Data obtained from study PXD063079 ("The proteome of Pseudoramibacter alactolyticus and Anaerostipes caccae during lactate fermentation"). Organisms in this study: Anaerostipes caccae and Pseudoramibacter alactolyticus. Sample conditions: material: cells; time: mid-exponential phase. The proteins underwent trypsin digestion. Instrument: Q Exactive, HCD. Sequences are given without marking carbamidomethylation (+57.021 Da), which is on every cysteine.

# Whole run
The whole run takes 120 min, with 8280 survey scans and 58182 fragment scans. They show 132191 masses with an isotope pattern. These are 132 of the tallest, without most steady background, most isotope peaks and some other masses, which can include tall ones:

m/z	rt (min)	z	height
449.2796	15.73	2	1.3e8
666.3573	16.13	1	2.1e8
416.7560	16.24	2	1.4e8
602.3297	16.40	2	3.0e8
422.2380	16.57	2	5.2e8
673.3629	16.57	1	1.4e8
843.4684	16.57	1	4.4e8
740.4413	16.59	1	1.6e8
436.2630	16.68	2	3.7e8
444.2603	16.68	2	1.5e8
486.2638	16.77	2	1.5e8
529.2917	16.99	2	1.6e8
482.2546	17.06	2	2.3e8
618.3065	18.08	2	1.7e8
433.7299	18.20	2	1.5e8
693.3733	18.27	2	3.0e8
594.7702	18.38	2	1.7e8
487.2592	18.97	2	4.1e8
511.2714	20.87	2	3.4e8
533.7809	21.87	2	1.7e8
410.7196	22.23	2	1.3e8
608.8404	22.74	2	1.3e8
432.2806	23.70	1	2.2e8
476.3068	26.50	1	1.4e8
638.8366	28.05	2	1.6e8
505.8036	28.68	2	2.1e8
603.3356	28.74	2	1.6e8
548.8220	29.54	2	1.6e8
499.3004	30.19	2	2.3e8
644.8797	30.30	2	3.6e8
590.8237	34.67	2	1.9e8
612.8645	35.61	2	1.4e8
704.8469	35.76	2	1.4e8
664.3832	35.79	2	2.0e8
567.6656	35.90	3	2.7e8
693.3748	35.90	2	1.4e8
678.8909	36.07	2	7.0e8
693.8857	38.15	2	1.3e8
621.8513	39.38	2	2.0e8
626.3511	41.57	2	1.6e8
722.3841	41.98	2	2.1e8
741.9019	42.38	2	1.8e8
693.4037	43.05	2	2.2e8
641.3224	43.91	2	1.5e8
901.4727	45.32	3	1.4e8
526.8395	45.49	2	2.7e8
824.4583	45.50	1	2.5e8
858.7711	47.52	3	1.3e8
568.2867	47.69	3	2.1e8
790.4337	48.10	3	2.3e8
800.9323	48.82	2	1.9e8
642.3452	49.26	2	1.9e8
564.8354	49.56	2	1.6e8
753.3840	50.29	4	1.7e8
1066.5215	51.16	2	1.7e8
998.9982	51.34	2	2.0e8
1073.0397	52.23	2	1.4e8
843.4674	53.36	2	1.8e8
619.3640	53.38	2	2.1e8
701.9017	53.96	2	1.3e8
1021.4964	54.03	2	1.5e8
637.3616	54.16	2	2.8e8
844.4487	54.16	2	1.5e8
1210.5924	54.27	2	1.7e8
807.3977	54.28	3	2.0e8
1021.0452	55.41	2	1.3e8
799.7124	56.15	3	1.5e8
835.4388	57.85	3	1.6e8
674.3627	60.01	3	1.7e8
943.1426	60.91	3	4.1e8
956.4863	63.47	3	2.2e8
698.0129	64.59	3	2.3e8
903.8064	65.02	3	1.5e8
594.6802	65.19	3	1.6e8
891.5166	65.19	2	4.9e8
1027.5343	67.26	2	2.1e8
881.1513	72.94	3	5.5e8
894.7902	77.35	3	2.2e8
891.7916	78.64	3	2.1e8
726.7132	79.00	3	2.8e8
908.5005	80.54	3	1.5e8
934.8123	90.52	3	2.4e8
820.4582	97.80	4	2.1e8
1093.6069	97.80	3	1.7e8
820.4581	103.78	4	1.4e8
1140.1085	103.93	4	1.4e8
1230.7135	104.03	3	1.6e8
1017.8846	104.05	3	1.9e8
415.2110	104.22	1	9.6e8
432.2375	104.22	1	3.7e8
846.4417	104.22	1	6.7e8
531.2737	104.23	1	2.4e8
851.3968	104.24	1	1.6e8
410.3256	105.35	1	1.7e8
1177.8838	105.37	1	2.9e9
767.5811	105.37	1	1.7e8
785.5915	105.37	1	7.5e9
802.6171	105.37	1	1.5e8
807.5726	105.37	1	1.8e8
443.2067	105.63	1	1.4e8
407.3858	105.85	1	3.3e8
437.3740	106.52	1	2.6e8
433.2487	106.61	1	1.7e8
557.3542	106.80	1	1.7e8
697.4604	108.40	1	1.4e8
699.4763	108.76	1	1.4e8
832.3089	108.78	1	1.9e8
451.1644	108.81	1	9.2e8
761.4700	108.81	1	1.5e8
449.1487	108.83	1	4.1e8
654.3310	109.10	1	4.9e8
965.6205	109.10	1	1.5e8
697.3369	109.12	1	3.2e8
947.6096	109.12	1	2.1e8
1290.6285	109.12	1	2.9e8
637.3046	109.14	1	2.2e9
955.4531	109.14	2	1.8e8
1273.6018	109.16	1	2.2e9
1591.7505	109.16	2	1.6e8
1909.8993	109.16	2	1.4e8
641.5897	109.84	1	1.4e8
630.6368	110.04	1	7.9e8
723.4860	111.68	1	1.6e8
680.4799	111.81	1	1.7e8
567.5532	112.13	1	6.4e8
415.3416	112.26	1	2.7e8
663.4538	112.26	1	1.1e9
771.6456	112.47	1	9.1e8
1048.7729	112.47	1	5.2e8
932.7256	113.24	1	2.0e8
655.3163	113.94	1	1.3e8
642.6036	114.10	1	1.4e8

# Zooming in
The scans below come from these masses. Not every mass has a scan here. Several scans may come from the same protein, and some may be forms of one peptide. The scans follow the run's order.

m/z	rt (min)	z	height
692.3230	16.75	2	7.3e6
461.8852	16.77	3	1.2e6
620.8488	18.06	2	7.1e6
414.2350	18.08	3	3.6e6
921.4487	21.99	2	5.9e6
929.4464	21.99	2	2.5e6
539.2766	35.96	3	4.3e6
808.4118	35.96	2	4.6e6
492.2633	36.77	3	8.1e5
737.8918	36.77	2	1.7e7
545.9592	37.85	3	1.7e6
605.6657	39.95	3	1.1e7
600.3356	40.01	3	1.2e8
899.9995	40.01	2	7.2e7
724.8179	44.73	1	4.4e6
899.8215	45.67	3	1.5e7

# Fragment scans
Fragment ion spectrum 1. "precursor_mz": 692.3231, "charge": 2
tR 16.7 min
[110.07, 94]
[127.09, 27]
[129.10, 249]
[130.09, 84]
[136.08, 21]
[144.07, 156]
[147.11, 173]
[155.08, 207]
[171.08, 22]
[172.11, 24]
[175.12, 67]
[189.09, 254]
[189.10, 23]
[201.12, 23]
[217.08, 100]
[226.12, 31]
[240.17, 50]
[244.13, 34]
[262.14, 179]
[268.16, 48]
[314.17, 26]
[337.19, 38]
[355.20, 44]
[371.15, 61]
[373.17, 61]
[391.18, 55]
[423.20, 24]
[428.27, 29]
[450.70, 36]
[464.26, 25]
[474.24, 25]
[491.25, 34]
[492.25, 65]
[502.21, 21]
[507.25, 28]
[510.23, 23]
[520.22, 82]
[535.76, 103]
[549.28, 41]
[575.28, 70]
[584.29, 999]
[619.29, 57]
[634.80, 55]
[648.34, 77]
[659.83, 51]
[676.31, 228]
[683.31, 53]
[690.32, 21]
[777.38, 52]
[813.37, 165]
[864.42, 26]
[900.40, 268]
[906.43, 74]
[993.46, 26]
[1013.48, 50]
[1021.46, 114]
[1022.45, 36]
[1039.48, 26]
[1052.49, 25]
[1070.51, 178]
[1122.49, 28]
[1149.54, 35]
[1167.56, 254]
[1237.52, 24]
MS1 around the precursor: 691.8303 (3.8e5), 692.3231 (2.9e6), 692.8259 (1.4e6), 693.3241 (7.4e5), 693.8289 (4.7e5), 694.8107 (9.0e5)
Identified fragments: imm(H) (110.07); PG-CO internal (127.09); y1-H2O (129.10); y1-NH3 (130.09); y1 (147.11); PG internal (155.08); a2 (189.09); LS internal (201.12); b2 (217.08); y2-H2O (244.13); y2 (262.14); PGL internal (268.16); PGLS internal (355.20); b4 (371.15); y3-H2O (373.17); y3 (391.18); HGVE internal (423.20); y8(2+) (450.70); PGLSH internal (492.25); y4-H2O (502.21); y9(2+) (507.25); y4 (520.22); y10(2+) (535.76); PGLSHG internal (549.28); y11-H2O(2+) (575.28); y11(2+) (584.29); y5 (619.29); y12(2+) (634.80); y6 (676.31); precursor-H2O(2+) (683.31); b7-H2O (690.32); y7 (813.37); b9 (864.42); y8 (900.40); b10 (993.46); y9 (1013.48); y10-H2O (1052.49); y10 (1070.51); y11-H2O (1149.54); y11 (1167.56); b12 (1237.52)
Putative peptide: DTPGLSHGVEEDK - 0.99
Protein: Acyl-CoA dehydrogenase, C-terminal domain protein (HMP0721_1528, E6MHP3)

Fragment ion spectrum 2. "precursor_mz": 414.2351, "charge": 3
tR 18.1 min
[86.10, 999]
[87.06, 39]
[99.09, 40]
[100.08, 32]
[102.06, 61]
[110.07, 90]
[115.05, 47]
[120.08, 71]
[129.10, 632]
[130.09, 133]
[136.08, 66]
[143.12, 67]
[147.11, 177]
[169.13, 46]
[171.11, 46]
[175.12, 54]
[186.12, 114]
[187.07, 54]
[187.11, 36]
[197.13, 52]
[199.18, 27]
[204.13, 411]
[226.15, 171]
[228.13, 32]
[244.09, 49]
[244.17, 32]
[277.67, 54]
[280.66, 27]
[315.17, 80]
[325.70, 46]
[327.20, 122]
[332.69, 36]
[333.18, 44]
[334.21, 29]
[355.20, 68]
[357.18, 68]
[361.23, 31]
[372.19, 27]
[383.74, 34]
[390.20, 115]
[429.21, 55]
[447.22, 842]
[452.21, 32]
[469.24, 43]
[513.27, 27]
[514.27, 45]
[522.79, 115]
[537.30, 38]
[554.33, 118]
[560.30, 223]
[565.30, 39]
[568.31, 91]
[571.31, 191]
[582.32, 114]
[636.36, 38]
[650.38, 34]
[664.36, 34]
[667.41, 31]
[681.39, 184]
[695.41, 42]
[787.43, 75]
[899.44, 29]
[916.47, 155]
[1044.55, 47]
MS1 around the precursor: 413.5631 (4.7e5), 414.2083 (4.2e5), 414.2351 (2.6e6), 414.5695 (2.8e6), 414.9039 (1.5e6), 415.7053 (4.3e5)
Identified fragments: imm(L/I) (86.10); imm(N) (87.06); imm(E) (102.06); GG internal (115.05); y1-H2O (129.10); y1-NH3 (130.09); LG-CO internal (143.12); y1 (147.11); a2 (169.13); LG internal (171.11); y2-H2O (186.12); GE internal (187.07); y2-NH3 (187.11); b2 (197.13); y2 (204.13); PK internal (226.15); NL internal (228.13); EN internal (244.09); y6(2+) (280.66); y3-H2O (315.17); b6-NH3(2+) (332.69); y3 (333.18); PKE internal (355.20); ENL internal (357.18); y4-H2O (372.19); y4 (390.20); y5-H2O (429.21); y5 (447.22); PKEN internal (469.24); y10-NH3(2+) (514.27); y10(2+) (522.79); y6 (560.30); b5 (568.31); y11(2+) (571.31); PKENL internal (582.32); b6 (681.39); PKENLL internal (695.41); y8 (787.43); y9-NH3 (899.44); y9 (916.47)
Putative peptide: VPKENLLGGEGK - 0.99
Protein: Acyl-CoA dehydrogenase, C-terminal domain protein (HMP0721_1528, E6MHP3)

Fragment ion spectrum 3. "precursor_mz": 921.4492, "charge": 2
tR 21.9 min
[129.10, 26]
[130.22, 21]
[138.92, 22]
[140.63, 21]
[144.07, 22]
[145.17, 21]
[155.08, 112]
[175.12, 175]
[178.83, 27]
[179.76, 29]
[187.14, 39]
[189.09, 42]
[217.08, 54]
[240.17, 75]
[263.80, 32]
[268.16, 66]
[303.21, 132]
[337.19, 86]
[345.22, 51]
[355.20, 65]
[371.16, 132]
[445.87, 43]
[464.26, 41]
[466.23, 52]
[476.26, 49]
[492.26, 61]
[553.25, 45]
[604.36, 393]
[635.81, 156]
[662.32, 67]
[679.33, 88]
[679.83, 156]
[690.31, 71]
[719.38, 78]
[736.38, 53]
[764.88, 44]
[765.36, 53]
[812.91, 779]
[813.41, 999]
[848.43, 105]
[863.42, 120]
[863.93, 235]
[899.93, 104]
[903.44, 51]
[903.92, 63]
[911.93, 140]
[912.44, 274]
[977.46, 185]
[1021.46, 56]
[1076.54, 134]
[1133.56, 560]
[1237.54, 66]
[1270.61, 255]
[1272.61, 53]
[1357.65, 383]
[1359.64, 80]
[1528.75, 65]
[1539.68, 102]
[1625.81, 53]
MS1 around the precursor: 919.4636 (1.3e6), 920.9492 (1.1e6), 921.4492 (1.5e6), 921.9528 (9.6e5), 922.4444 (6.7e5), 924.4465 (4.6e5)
Identified fragments: PG internal (155.08); y1 (175.12); a2 (189.09); b2 (217.08); PGL internal (268.16); y3 (345.22); PGLS internal (355.20); b4 (371.16); b5-H2O (466.23); y4 (476.26); PGLSH internal (492.26); b6-H2O (553.25); y5 (604.36); y11(2+) (635.81); y12(2+) (679.33); y12(2+) 13C (679.83); b7-H2O (690.31); y6 (719.38); b8 (765.36); y15(2+) (812.91); y15(2+) 13C (813.41); y7 (848.43); y16(2+) (863.42); y16(2+) 13C (863.93); precursor-H2O(2+) (911.93); precursor-NH3(2+) (912.44); y8 (977.46); y9 (1076.54); y10 (1133.56); b12 (1237.54); y11 (1270.61); y12 (1357.65)
Putative peptide: DTPGLSHGVEEDKMGIR at M+1 - 0.99
Protein: Acyl-CoA dehydrogenase, C-terminal domain protein (HMP0721_1528, E6MHP3)

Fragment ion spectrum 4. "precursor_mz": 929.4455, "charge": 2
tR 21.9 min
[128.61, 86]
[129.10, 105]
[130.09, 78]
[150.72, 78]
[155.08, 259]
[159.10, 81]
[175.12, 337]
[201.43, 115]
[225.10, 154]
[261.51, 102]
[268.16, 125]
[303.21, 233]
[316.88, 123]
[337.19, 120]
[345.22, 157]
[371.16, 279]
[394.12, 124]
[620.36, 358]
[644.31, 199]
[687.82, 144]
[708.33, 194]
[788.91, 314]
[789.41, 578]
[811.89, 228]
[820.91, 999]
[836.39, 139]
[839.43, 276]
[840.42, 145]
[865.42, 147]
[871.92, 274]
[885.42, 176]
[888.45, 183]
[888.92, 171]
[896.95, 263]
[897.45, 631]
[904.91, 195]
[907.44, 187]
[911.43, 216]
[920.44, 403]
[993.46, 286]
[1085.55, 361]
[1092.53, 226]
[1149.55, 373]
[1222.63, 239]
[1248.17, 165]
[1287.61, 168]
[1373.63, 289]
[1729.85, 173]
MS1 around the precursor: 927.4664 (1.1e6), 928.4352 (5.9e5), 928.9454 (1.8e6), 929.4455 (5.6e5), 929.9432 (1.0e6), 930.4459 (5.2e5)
Identified fragments: y1 (175.12); PGL internal (268.16); y3 (345.22); b4 (371.16); y5 (620.36); b7 (708.33); y15-H2O(2+) (811.89); y15(2+) (820.91); precursor-CH4SO(2+) (896.95); precursor-CH4SO(2+) 13C (897.45); precursor-NH3(2+) (920.44); b10 (993.46); y10-CH4SO (1085.55); y9 (1092.53); y10 (1149.55); y12 (1373.63)
Putative peptide: DTPGLSHGVEEDKM[+15.9949]GIR at M+1 - 0.99
Protein: Acyl-CoA dehydrogenase, C-terminal domain protein (HMP0721_1528, E6MHP3)

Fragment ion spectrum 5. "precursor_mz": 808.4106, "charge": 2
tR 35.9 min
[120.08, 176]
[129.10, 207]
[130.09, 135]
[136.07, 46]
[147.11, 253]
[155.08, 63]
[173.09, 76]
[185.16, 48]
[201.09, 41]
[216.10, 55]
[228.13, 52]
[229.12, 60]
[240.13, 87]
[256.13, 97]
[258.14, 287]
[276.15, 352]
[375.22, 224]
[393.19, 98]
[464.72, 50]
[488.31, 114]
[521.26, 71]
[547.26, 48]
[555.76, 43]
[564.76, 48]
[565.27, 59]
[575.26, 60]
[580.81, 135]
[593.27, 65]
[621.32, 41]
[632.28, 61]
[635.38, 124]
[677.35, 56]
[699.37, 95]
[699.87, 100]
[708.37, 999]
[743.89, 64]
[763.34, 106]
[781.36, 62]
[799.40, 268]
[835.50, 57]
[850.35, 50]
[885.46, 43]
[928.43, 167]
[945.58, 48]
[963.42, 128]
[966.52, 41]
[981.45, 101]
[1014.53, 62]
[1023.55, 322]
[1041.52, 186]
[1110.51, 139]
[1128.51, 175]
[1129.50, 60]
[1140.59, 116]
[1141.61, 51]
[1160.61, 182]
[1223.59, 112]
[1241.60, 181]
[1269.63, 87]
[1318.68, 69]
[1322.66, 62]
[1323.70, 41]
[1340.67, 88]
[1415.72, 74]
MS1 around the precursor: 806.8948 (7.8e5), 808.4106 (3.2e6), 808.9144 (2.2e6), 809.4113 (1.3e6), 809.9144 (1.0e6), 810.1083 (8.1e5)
Identified fragments: imm(F) (120.08); y1-H2O (129.10); y1-NH3 (130.09); y1 (147.11); PG internal (155.08); a2 (173.09); b2 (201.09); VE internal (229.12); PGT internal (256.13); y2-H2O (258.14); y2 (276.15); y3 (375.22); PGTH internal (393.19); y4 (488.31); b11-H2O(2+) (555.76); b11(2+) (564.76); a6 (565.27); b6-H2O (575.26); y10(2+) (580.81); b6 (593.27); b7-H2O (632.28); y5 (635.38); y13-H2O(2+) (699.37); y13-H2O(2+) 13C (699.87); y13(2+) (708.37); y14(2+) (743.89); precursor-H2O(2+) (799.40); y7 (835.50); b9-H2O (850.35); b10-H2O (963.42); b10 (981.45); y9 (1023.55); b11-H2O (1110.51); b11 (1128.51); y10 (1160.61); b12-H2O (1223.59); b12 (1241.60); y12 (1318.68); b13-H2O (1322.66); b13 (1340.67); y13 (1415.72)
Putative peptide: EAPGTHGMSIFLVEK - 0.99
Protein: Acyl-CoA dehydrogenase, C-terminal domain protein (HMP0721_1528, E6MHP3)

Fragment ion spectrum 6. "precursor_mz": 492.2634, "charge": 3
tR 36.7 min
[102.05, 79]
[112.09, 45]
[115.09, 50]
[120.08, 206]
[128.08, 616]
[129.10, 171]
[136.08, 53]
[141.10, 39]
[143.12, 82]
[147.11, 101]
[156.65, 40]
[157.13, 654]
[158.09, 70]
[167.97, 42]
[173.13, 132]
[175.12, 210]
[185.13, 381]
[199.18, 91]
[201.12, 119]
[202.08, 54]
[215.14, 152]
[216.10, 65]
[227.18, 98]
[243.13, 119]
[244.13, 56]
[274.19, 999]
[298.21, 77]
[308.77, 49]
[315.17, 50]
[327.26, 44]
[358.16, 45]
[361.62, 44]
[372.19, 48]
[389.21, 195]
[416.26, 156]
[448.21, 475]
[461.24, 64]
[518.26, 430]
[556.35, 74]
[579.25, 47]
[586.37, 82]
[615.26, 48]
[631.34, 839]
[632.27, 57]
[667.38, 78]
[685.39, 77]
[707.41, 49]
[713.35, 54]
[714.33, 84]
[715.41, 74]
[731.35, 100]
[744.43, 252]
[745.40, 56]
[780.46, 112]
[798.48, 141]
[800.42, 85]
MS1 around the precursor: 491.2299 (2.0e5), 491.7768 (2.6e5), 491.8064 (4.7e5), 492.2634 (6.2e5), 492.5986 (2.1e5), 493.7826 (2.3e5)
Identified fragments: imm(E) (102.05); imm(R-NH3) (112.09); y1-NH3 (158.09); a2 (173.13); y1 (175.12); IL-CO internal (199.18); b2 (201.12); SN internal (202.08); LE-CO internal (215.14); NT internal (216.10); IL internal (227.18); LE internal (243.13); y2 (274.19); b3 (315.17); LED internal (358.16); y3-NH3 (372.19); y3 (389.21); y4 (518.26); b6-NH3 (615.26); y5 (631.34); b7-H2O (713.35); b7-NH3 (714.33); b7 (731.35); y6 (744.43)
Putative peptide: LSNTTDVILEDVR - 0.99
Protein: Acyl-CoA dehydrogenase, C-terminal domain protein (HMP0721_1528, E6MHP3)

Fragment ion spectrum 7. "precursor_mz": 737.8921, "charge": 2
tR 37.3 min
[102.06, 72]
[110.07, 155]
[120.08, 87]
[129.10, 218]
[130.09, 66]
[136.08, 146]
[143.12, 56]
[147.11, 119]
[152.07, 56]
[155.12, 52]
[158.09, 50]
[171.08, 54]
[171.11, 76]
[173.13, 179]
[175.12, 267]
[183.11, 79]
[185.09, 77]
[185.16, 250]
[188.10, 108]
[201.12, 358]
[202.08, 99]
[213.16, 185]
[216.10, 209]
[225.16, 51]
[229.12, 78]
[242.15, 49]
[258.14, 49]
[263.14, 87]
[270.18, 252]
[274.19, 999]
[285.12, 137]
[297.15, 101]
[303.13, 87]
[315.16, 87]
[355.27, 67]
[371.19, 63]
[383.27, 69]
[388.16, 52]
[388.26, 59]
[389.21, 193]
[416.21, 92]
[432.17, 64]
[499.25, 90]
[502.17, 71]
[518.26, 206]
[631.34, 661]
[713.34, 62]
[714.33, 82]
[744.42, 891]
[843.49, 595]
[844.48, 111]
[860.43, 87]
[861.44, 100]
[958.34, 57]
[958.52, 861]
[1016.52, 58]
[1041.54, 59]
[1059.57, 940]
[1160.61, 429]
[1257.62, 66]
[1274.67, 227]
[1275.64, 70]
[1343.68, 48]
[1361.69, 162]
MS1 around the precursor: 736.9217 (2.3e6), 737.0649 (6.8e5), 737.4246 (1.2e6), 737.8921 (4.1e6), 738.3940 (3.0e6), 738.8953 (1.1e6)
Same neutral mass as scan 6, at another charge. The peaks in common include scan 6's b2, b3, y1, y2, y3, y4, y5 and y6.
Identified fragments: imm(E) (102.06); y1-NH3 (158.09); a2 (173.13); y1 (175.12); b2-H2O (183.11); VI-CO internal (185.16); NT-CO internal (188.10); b2 (201.12); SN internal (202.08); VI internal (213.16); NT internal (216.10); y2 (274.19); SNT-H2O internal (285.12); b3-H2O (297.15); SNT internal (303.13); b3 (315.16); y3 (389.21); b4 (416.21); NTTD internal (432.17); b5-H2O (499.25); y4 (518.26); y5 (631.34); b7-H2O (713.34); b7-NH3 (714.33); y6 (744.42); y7 (843.49); y8 (958.52); y9 (1059.57); y10 (1160.61); y11-NH3 (1257.62); y12-H2O (1343.68); y12 (1361.69)
Putative peptide: LSNTTDVILEDVR - 0.99
Protein: Acyl-CoA dehydrogenase, C-terminal domain protein (HMP0721_1528, E6MHP3)

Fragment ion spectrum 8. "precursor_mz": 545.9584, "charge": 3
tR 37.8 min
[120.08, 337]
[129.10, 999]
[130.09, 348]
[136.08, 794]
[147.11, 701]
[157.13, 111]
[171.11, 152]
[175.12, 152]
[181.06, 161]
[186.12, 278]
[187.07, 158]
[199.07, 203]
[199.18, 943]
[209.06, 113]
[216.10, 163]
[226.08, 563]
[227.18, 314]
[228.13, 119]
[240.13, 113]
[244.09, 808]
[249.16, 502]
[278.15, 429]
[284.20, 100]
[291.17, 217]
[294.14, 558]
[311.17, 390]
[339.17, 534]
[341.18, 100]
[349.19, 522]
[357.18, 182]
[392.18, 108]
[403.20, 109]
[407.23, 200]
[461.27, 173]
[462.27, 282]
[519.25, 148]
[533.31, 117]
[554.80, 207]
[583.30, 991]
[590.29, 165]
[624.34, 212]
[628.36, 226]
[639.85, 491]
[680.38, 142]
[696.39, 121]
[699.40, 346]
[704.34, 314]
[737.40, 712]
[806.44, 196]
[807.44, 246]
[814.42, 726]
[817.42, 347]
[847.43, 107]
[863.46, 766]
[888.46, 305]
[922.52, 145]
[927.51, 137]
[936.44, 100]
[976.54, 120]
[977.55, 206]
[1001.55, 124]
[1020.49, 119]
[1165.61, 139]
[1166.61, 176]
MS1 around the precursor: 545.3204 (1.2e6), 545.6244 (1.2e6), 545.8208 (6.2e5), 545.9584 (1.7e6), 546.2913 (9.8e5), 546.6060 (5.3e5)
Identified fragments: imm(F) (120.08); y1-H2O (129.10); y1-NH3 (130.09); y1 (147.11); a2 (216.10); b2-H2O (226.08); LGG internal (228.13); b2 (244.09); y2 (278.15); LLG internal (284.20); b3-H2O (339.17); y3 (349.19); b3 (357.18); y4 (462.27); y5 (533.31); y11(2+) (554.80); y12(2+) (583.30); y13(2+) (639.85); y6 (680.38); y14(2+) (696.39); y7 (737.40); y9 (922.52); y12 (1165.61); y12 13C (1166.61)
Putative peptide: ENLLGGEGKGFAIAMK at M+1 - 0.99
Protein: Acyl-CoA dehydrogenase, C-terminal domain protein (HMP0721_1528, E6MHP3)

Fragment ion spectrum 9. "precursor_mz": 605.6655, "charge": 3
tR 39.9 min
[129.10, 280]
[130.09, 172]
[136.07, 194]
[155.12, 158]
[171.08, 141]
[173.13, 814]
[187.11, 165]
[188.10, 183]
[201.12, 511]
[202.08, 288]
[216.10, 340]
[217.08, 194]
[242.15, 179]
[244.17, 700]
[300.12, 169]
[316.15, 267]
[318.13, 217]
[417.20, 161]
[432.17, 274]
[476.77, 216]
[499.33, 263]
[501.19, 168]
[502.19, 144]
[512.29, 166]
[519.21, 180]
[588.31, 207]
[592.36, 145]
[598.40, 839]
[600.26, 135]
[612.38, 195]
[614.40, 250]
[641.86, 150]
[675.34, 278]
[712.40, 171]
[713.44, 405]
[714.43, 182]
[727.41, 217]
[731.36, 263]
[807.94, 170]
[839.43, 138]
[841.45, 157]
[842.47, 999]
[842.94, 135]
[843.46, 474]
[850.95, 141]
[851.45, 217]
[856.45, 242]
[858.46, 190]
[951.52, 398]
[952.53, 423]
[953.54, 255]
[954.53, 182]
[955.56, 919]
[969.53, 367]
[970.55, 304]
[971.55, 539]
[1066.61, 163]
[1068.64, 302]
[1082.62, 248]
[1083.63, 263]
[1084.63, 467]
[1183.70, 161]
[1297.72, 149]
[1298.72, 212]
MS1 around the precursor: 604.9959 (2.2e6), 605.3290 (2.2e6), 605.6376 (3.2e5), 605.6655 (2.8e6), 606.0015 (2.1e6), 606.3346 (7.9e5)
Identified fragments: none
Putative peptide: no peptide assigned

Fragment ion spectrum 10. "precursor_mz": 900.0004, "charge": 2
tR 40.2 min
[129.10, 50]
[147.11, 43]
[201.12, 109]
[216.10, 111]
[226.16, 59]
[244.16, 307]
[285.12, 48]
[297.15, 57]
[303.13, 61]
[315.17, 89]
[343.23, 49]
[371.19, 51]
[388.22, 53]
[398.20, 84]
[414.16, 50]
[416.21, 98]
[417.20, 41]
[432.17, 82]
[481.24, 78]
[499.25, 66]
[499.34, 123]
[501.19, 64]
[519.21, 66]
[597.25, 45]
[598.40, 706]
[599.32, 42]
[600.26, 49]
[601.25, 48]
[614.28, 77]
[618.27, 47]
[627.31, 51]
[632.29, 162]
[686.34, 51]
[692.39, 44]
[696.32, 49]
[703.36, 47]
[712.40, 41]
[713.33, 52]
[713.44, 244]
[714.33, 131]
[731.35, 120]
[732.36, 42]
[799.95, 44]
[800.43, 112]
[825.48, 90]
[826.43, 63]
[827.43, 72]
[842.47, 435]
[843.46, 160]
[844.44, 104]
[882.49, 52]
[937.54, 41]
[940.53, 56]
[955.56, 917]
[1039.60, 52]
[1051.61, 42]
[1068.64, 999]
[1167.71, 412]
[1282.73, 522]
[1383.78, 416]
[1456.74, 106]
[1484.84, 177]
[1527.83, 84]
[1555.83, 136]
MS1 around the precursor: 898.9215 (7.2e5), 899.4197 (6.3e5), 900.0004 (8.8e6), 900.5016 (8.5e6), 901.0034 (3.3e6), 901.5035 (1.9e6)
Against scan 7, this peptide measures about 324.22 Da heavier. Recurring here: that scan's b2, b3 and b4. Shifted by that mass: that scan's y1 to 499.34 (y4 here), y2 to 598.40 (y5 here), y4 to 842.47 (y7 here), y5 to 955.56 (y8 here), y6 to 1068.64 (y9 here).
Identified fragments: y1-H2O (129.10); y1 (147.11); b2 (201.12); NT internal (216.10); y2-H2O (226.16); y2 (244.16); SNT-H2O internal (285.12); b3-H2O (297.15); SNT internal (303.13); b3 (315.17); y3 (343.23); a4 (388.22); b4-H2O (398.20); b4 (416.21); NTTD internal (432.17); b5-H2O (499.25); y4 (499.34); y5 (598.40); b6-H2O (614.28); b6 (632.29); y12(2+) (692.39); a7 (703.36); b7-NH3 (714.33); b7 (731.35); y14(2+) (799.95); b8-H2O (826.43); y7 (842.47); y15(2+) (843.46); b8 (844.44); y8-H2O (937.54); y8 (955.56); y9-NH3 (1051.61); y9 (1068.64); y10 (1167.71); y11 (1282.73); y12 (1383.78); y13 (1484.84); a14 (1527.83); b14 (1555.83)
Putative peptide: LSNTTDVILEDVRVPK - 0.99
Protein: Acyl-CoA dehydrogenase, C-terminal domain protein (HMP0721_1528, E6MHP3)

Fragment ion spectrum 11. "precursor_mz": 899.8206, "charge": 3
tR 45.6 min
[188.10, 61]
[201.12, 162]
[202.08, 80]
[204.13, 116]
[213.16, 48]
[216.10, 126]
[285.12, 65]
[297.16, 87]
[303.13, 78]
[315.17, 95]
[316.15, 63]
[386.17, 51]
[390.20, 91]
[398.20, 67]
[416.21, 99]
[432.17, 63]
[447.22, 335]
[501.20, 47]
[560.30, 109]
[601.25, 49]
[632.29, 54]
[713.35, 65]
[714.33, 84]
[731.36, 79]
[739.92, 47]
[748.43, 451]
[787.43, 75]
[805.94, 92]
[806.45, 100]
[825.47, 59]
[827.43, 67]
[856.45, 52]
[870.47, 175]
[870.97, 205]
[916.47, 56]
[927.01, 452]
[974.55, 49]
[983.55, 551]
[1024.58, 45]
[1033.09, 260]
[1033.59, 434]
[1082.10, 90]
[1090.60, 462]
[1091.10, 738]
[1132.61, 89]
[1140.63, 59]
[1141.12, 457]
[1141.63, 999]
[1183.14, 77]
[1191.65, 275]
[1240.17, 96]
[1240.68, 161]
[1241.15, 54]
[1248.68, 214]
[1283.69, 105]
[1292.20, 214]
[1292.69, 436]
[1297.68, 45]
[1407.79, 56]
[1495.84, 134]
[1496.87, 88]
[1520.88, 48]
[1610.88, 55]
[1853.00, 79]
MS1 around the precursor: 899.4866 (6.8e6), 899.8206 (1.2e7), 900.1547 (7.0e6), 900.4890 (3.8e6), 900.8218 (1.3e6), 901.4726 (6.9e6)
Identified fragments: NT-CO internal (188.10); b2 (201.12); SN internal (202.08); y2 (204.13); VI internal (213.16); NT internal (216.10); SNT-H2O internal (285.12); b3-H2O (297.16); SNT internal (303.13); b3 (315.17); y3-NH3 (316.15); y4 (390.20); b4-H2O (398.20); b4 (416.21); NTTD internal (432.17); y5 (447.22); y6 (560.30); b6 (632.29); b7-H2O (713.35); b7-NH3 (714.33); b7 (731.36); y14-NH3(2+) (739.92); y14(2+) (748.43); y8 (787.43); y15(2+) (805.94); y15(2+) 13C (806.45); y16(2+) (870.47); y16(2+) 13C (870.97); y9 (916.47); y17(2+) (927.01); y18-H2O(2+) (974.55); y18(2+) (983.55); y19-NH3(2+) (1024.58); y19(2+) (1033.09); y19(2+) 13C (1033.59); y20-NH3(2+) (1082.10); y20(2+) (1090.60); y20(2+) 13C (1091.10); y21-NH3(2+) (1132.61); y21(2+) (1141.12); y11 (1141.63); y22-NH3(2+) (1183.14); y22(2+) (1191.65); y12 (1240.68); y23(2+) (1248.68); y24-NH3(2+) (1283.69); y24(2+) (1292.20); y14 (1495.84); y15 (1610.88); y17 (1853.00)
Putative peptide: LSNTTDVILEDVRVPKENLLGGEGK at M+1 - 0.99
Protein: Acyl-CoA dehydrogenase, C-terminal domain protein (HMP0721_1528, E6MHP3)

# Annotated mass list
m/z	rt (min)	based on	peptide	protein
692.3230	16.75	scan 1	DTPGLSHGVEEDK	Acyl-CoA dehydrogenase, C-terminal domain protein (E6MHP3)
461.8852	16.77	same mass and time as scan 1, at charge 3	DTPGLSHGVEEDK	Acyl-CoA dehydrogenase, C-terminal domain protein (E6MHP3)
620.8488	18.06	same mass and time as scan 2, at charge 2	VPKENLLGGEGK	Acyl-CoA dehydrogenase, C-terminal domain protein (E6MHP3)
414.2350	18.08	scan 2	VPKENLLGGEGK	Acyl-CoA dehydrogenase, C-terminal domain protein (E6MHP3)
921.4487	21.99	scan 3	DTPGLSHGVEEDKMGIR at M+1	Acyl-CoA dehydrogenase, C-terminal domain protein (E6MHP3)
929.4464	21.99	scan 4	DTPGLSHGVEEDKM[+15.9949]GIR at M+1	Acyl-CoA dehydrogenase, C-terminal domain protein (E6MHP3)
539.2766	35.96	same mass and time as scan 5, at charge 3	EAPGTHGMSIFLVEK	Acyl-CoA dehydrogenase, C-terminal domain protein (E6MHP3)
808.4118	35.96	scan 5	EAPGTHGMSIFLVEK	Acyl-CoA dehydrogenase, C-terminal domain protein (E6MHP3)
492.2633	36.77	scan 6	LSNTTDVILEDVR	Acyl-CoA dehydrogenase, C-terminal domain protein (E6MHP3)
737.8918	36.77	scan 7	LSNTTDVILEDVR	Acyl-CoA dehydrogenase, C-terminal domain protein (E6MHP3)
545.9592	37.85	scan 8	ENLLGGEGKGFAIAMK at M+1	Acyl-CoA dehydrogenase, C-terminal domain protein (E6MHP3)
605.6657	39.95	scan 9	unknown	-
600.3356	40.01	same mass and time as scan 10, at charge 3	LSNTTDVILEDVRVPK	Acyl-CoA dehydrogenase, C-terminal domain protein (E6MHP3)
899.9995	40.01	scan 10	LSNTTDVILEDVRVPK	Acyl-CoA dehydrogenase, C-terminal domain protein (E6MHP3)
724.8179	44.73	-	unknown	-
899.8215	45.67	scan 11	LSNTTDVILEDVRVPKENLLGGEGK at M+1	Acyl-CoA dehydrogenase, C-terminal domain protein (E6MHP3)

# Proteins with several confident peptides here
- Scans 1, 2, 3, 4, 5, 6, 7, 8, 10 and 11: 8 peptides of Acyl-CoA dehydrogenase, C-terminal domain protein (HMP0721_1528, E6MHP3). These scans cover residues 173-236 of its 380 residues.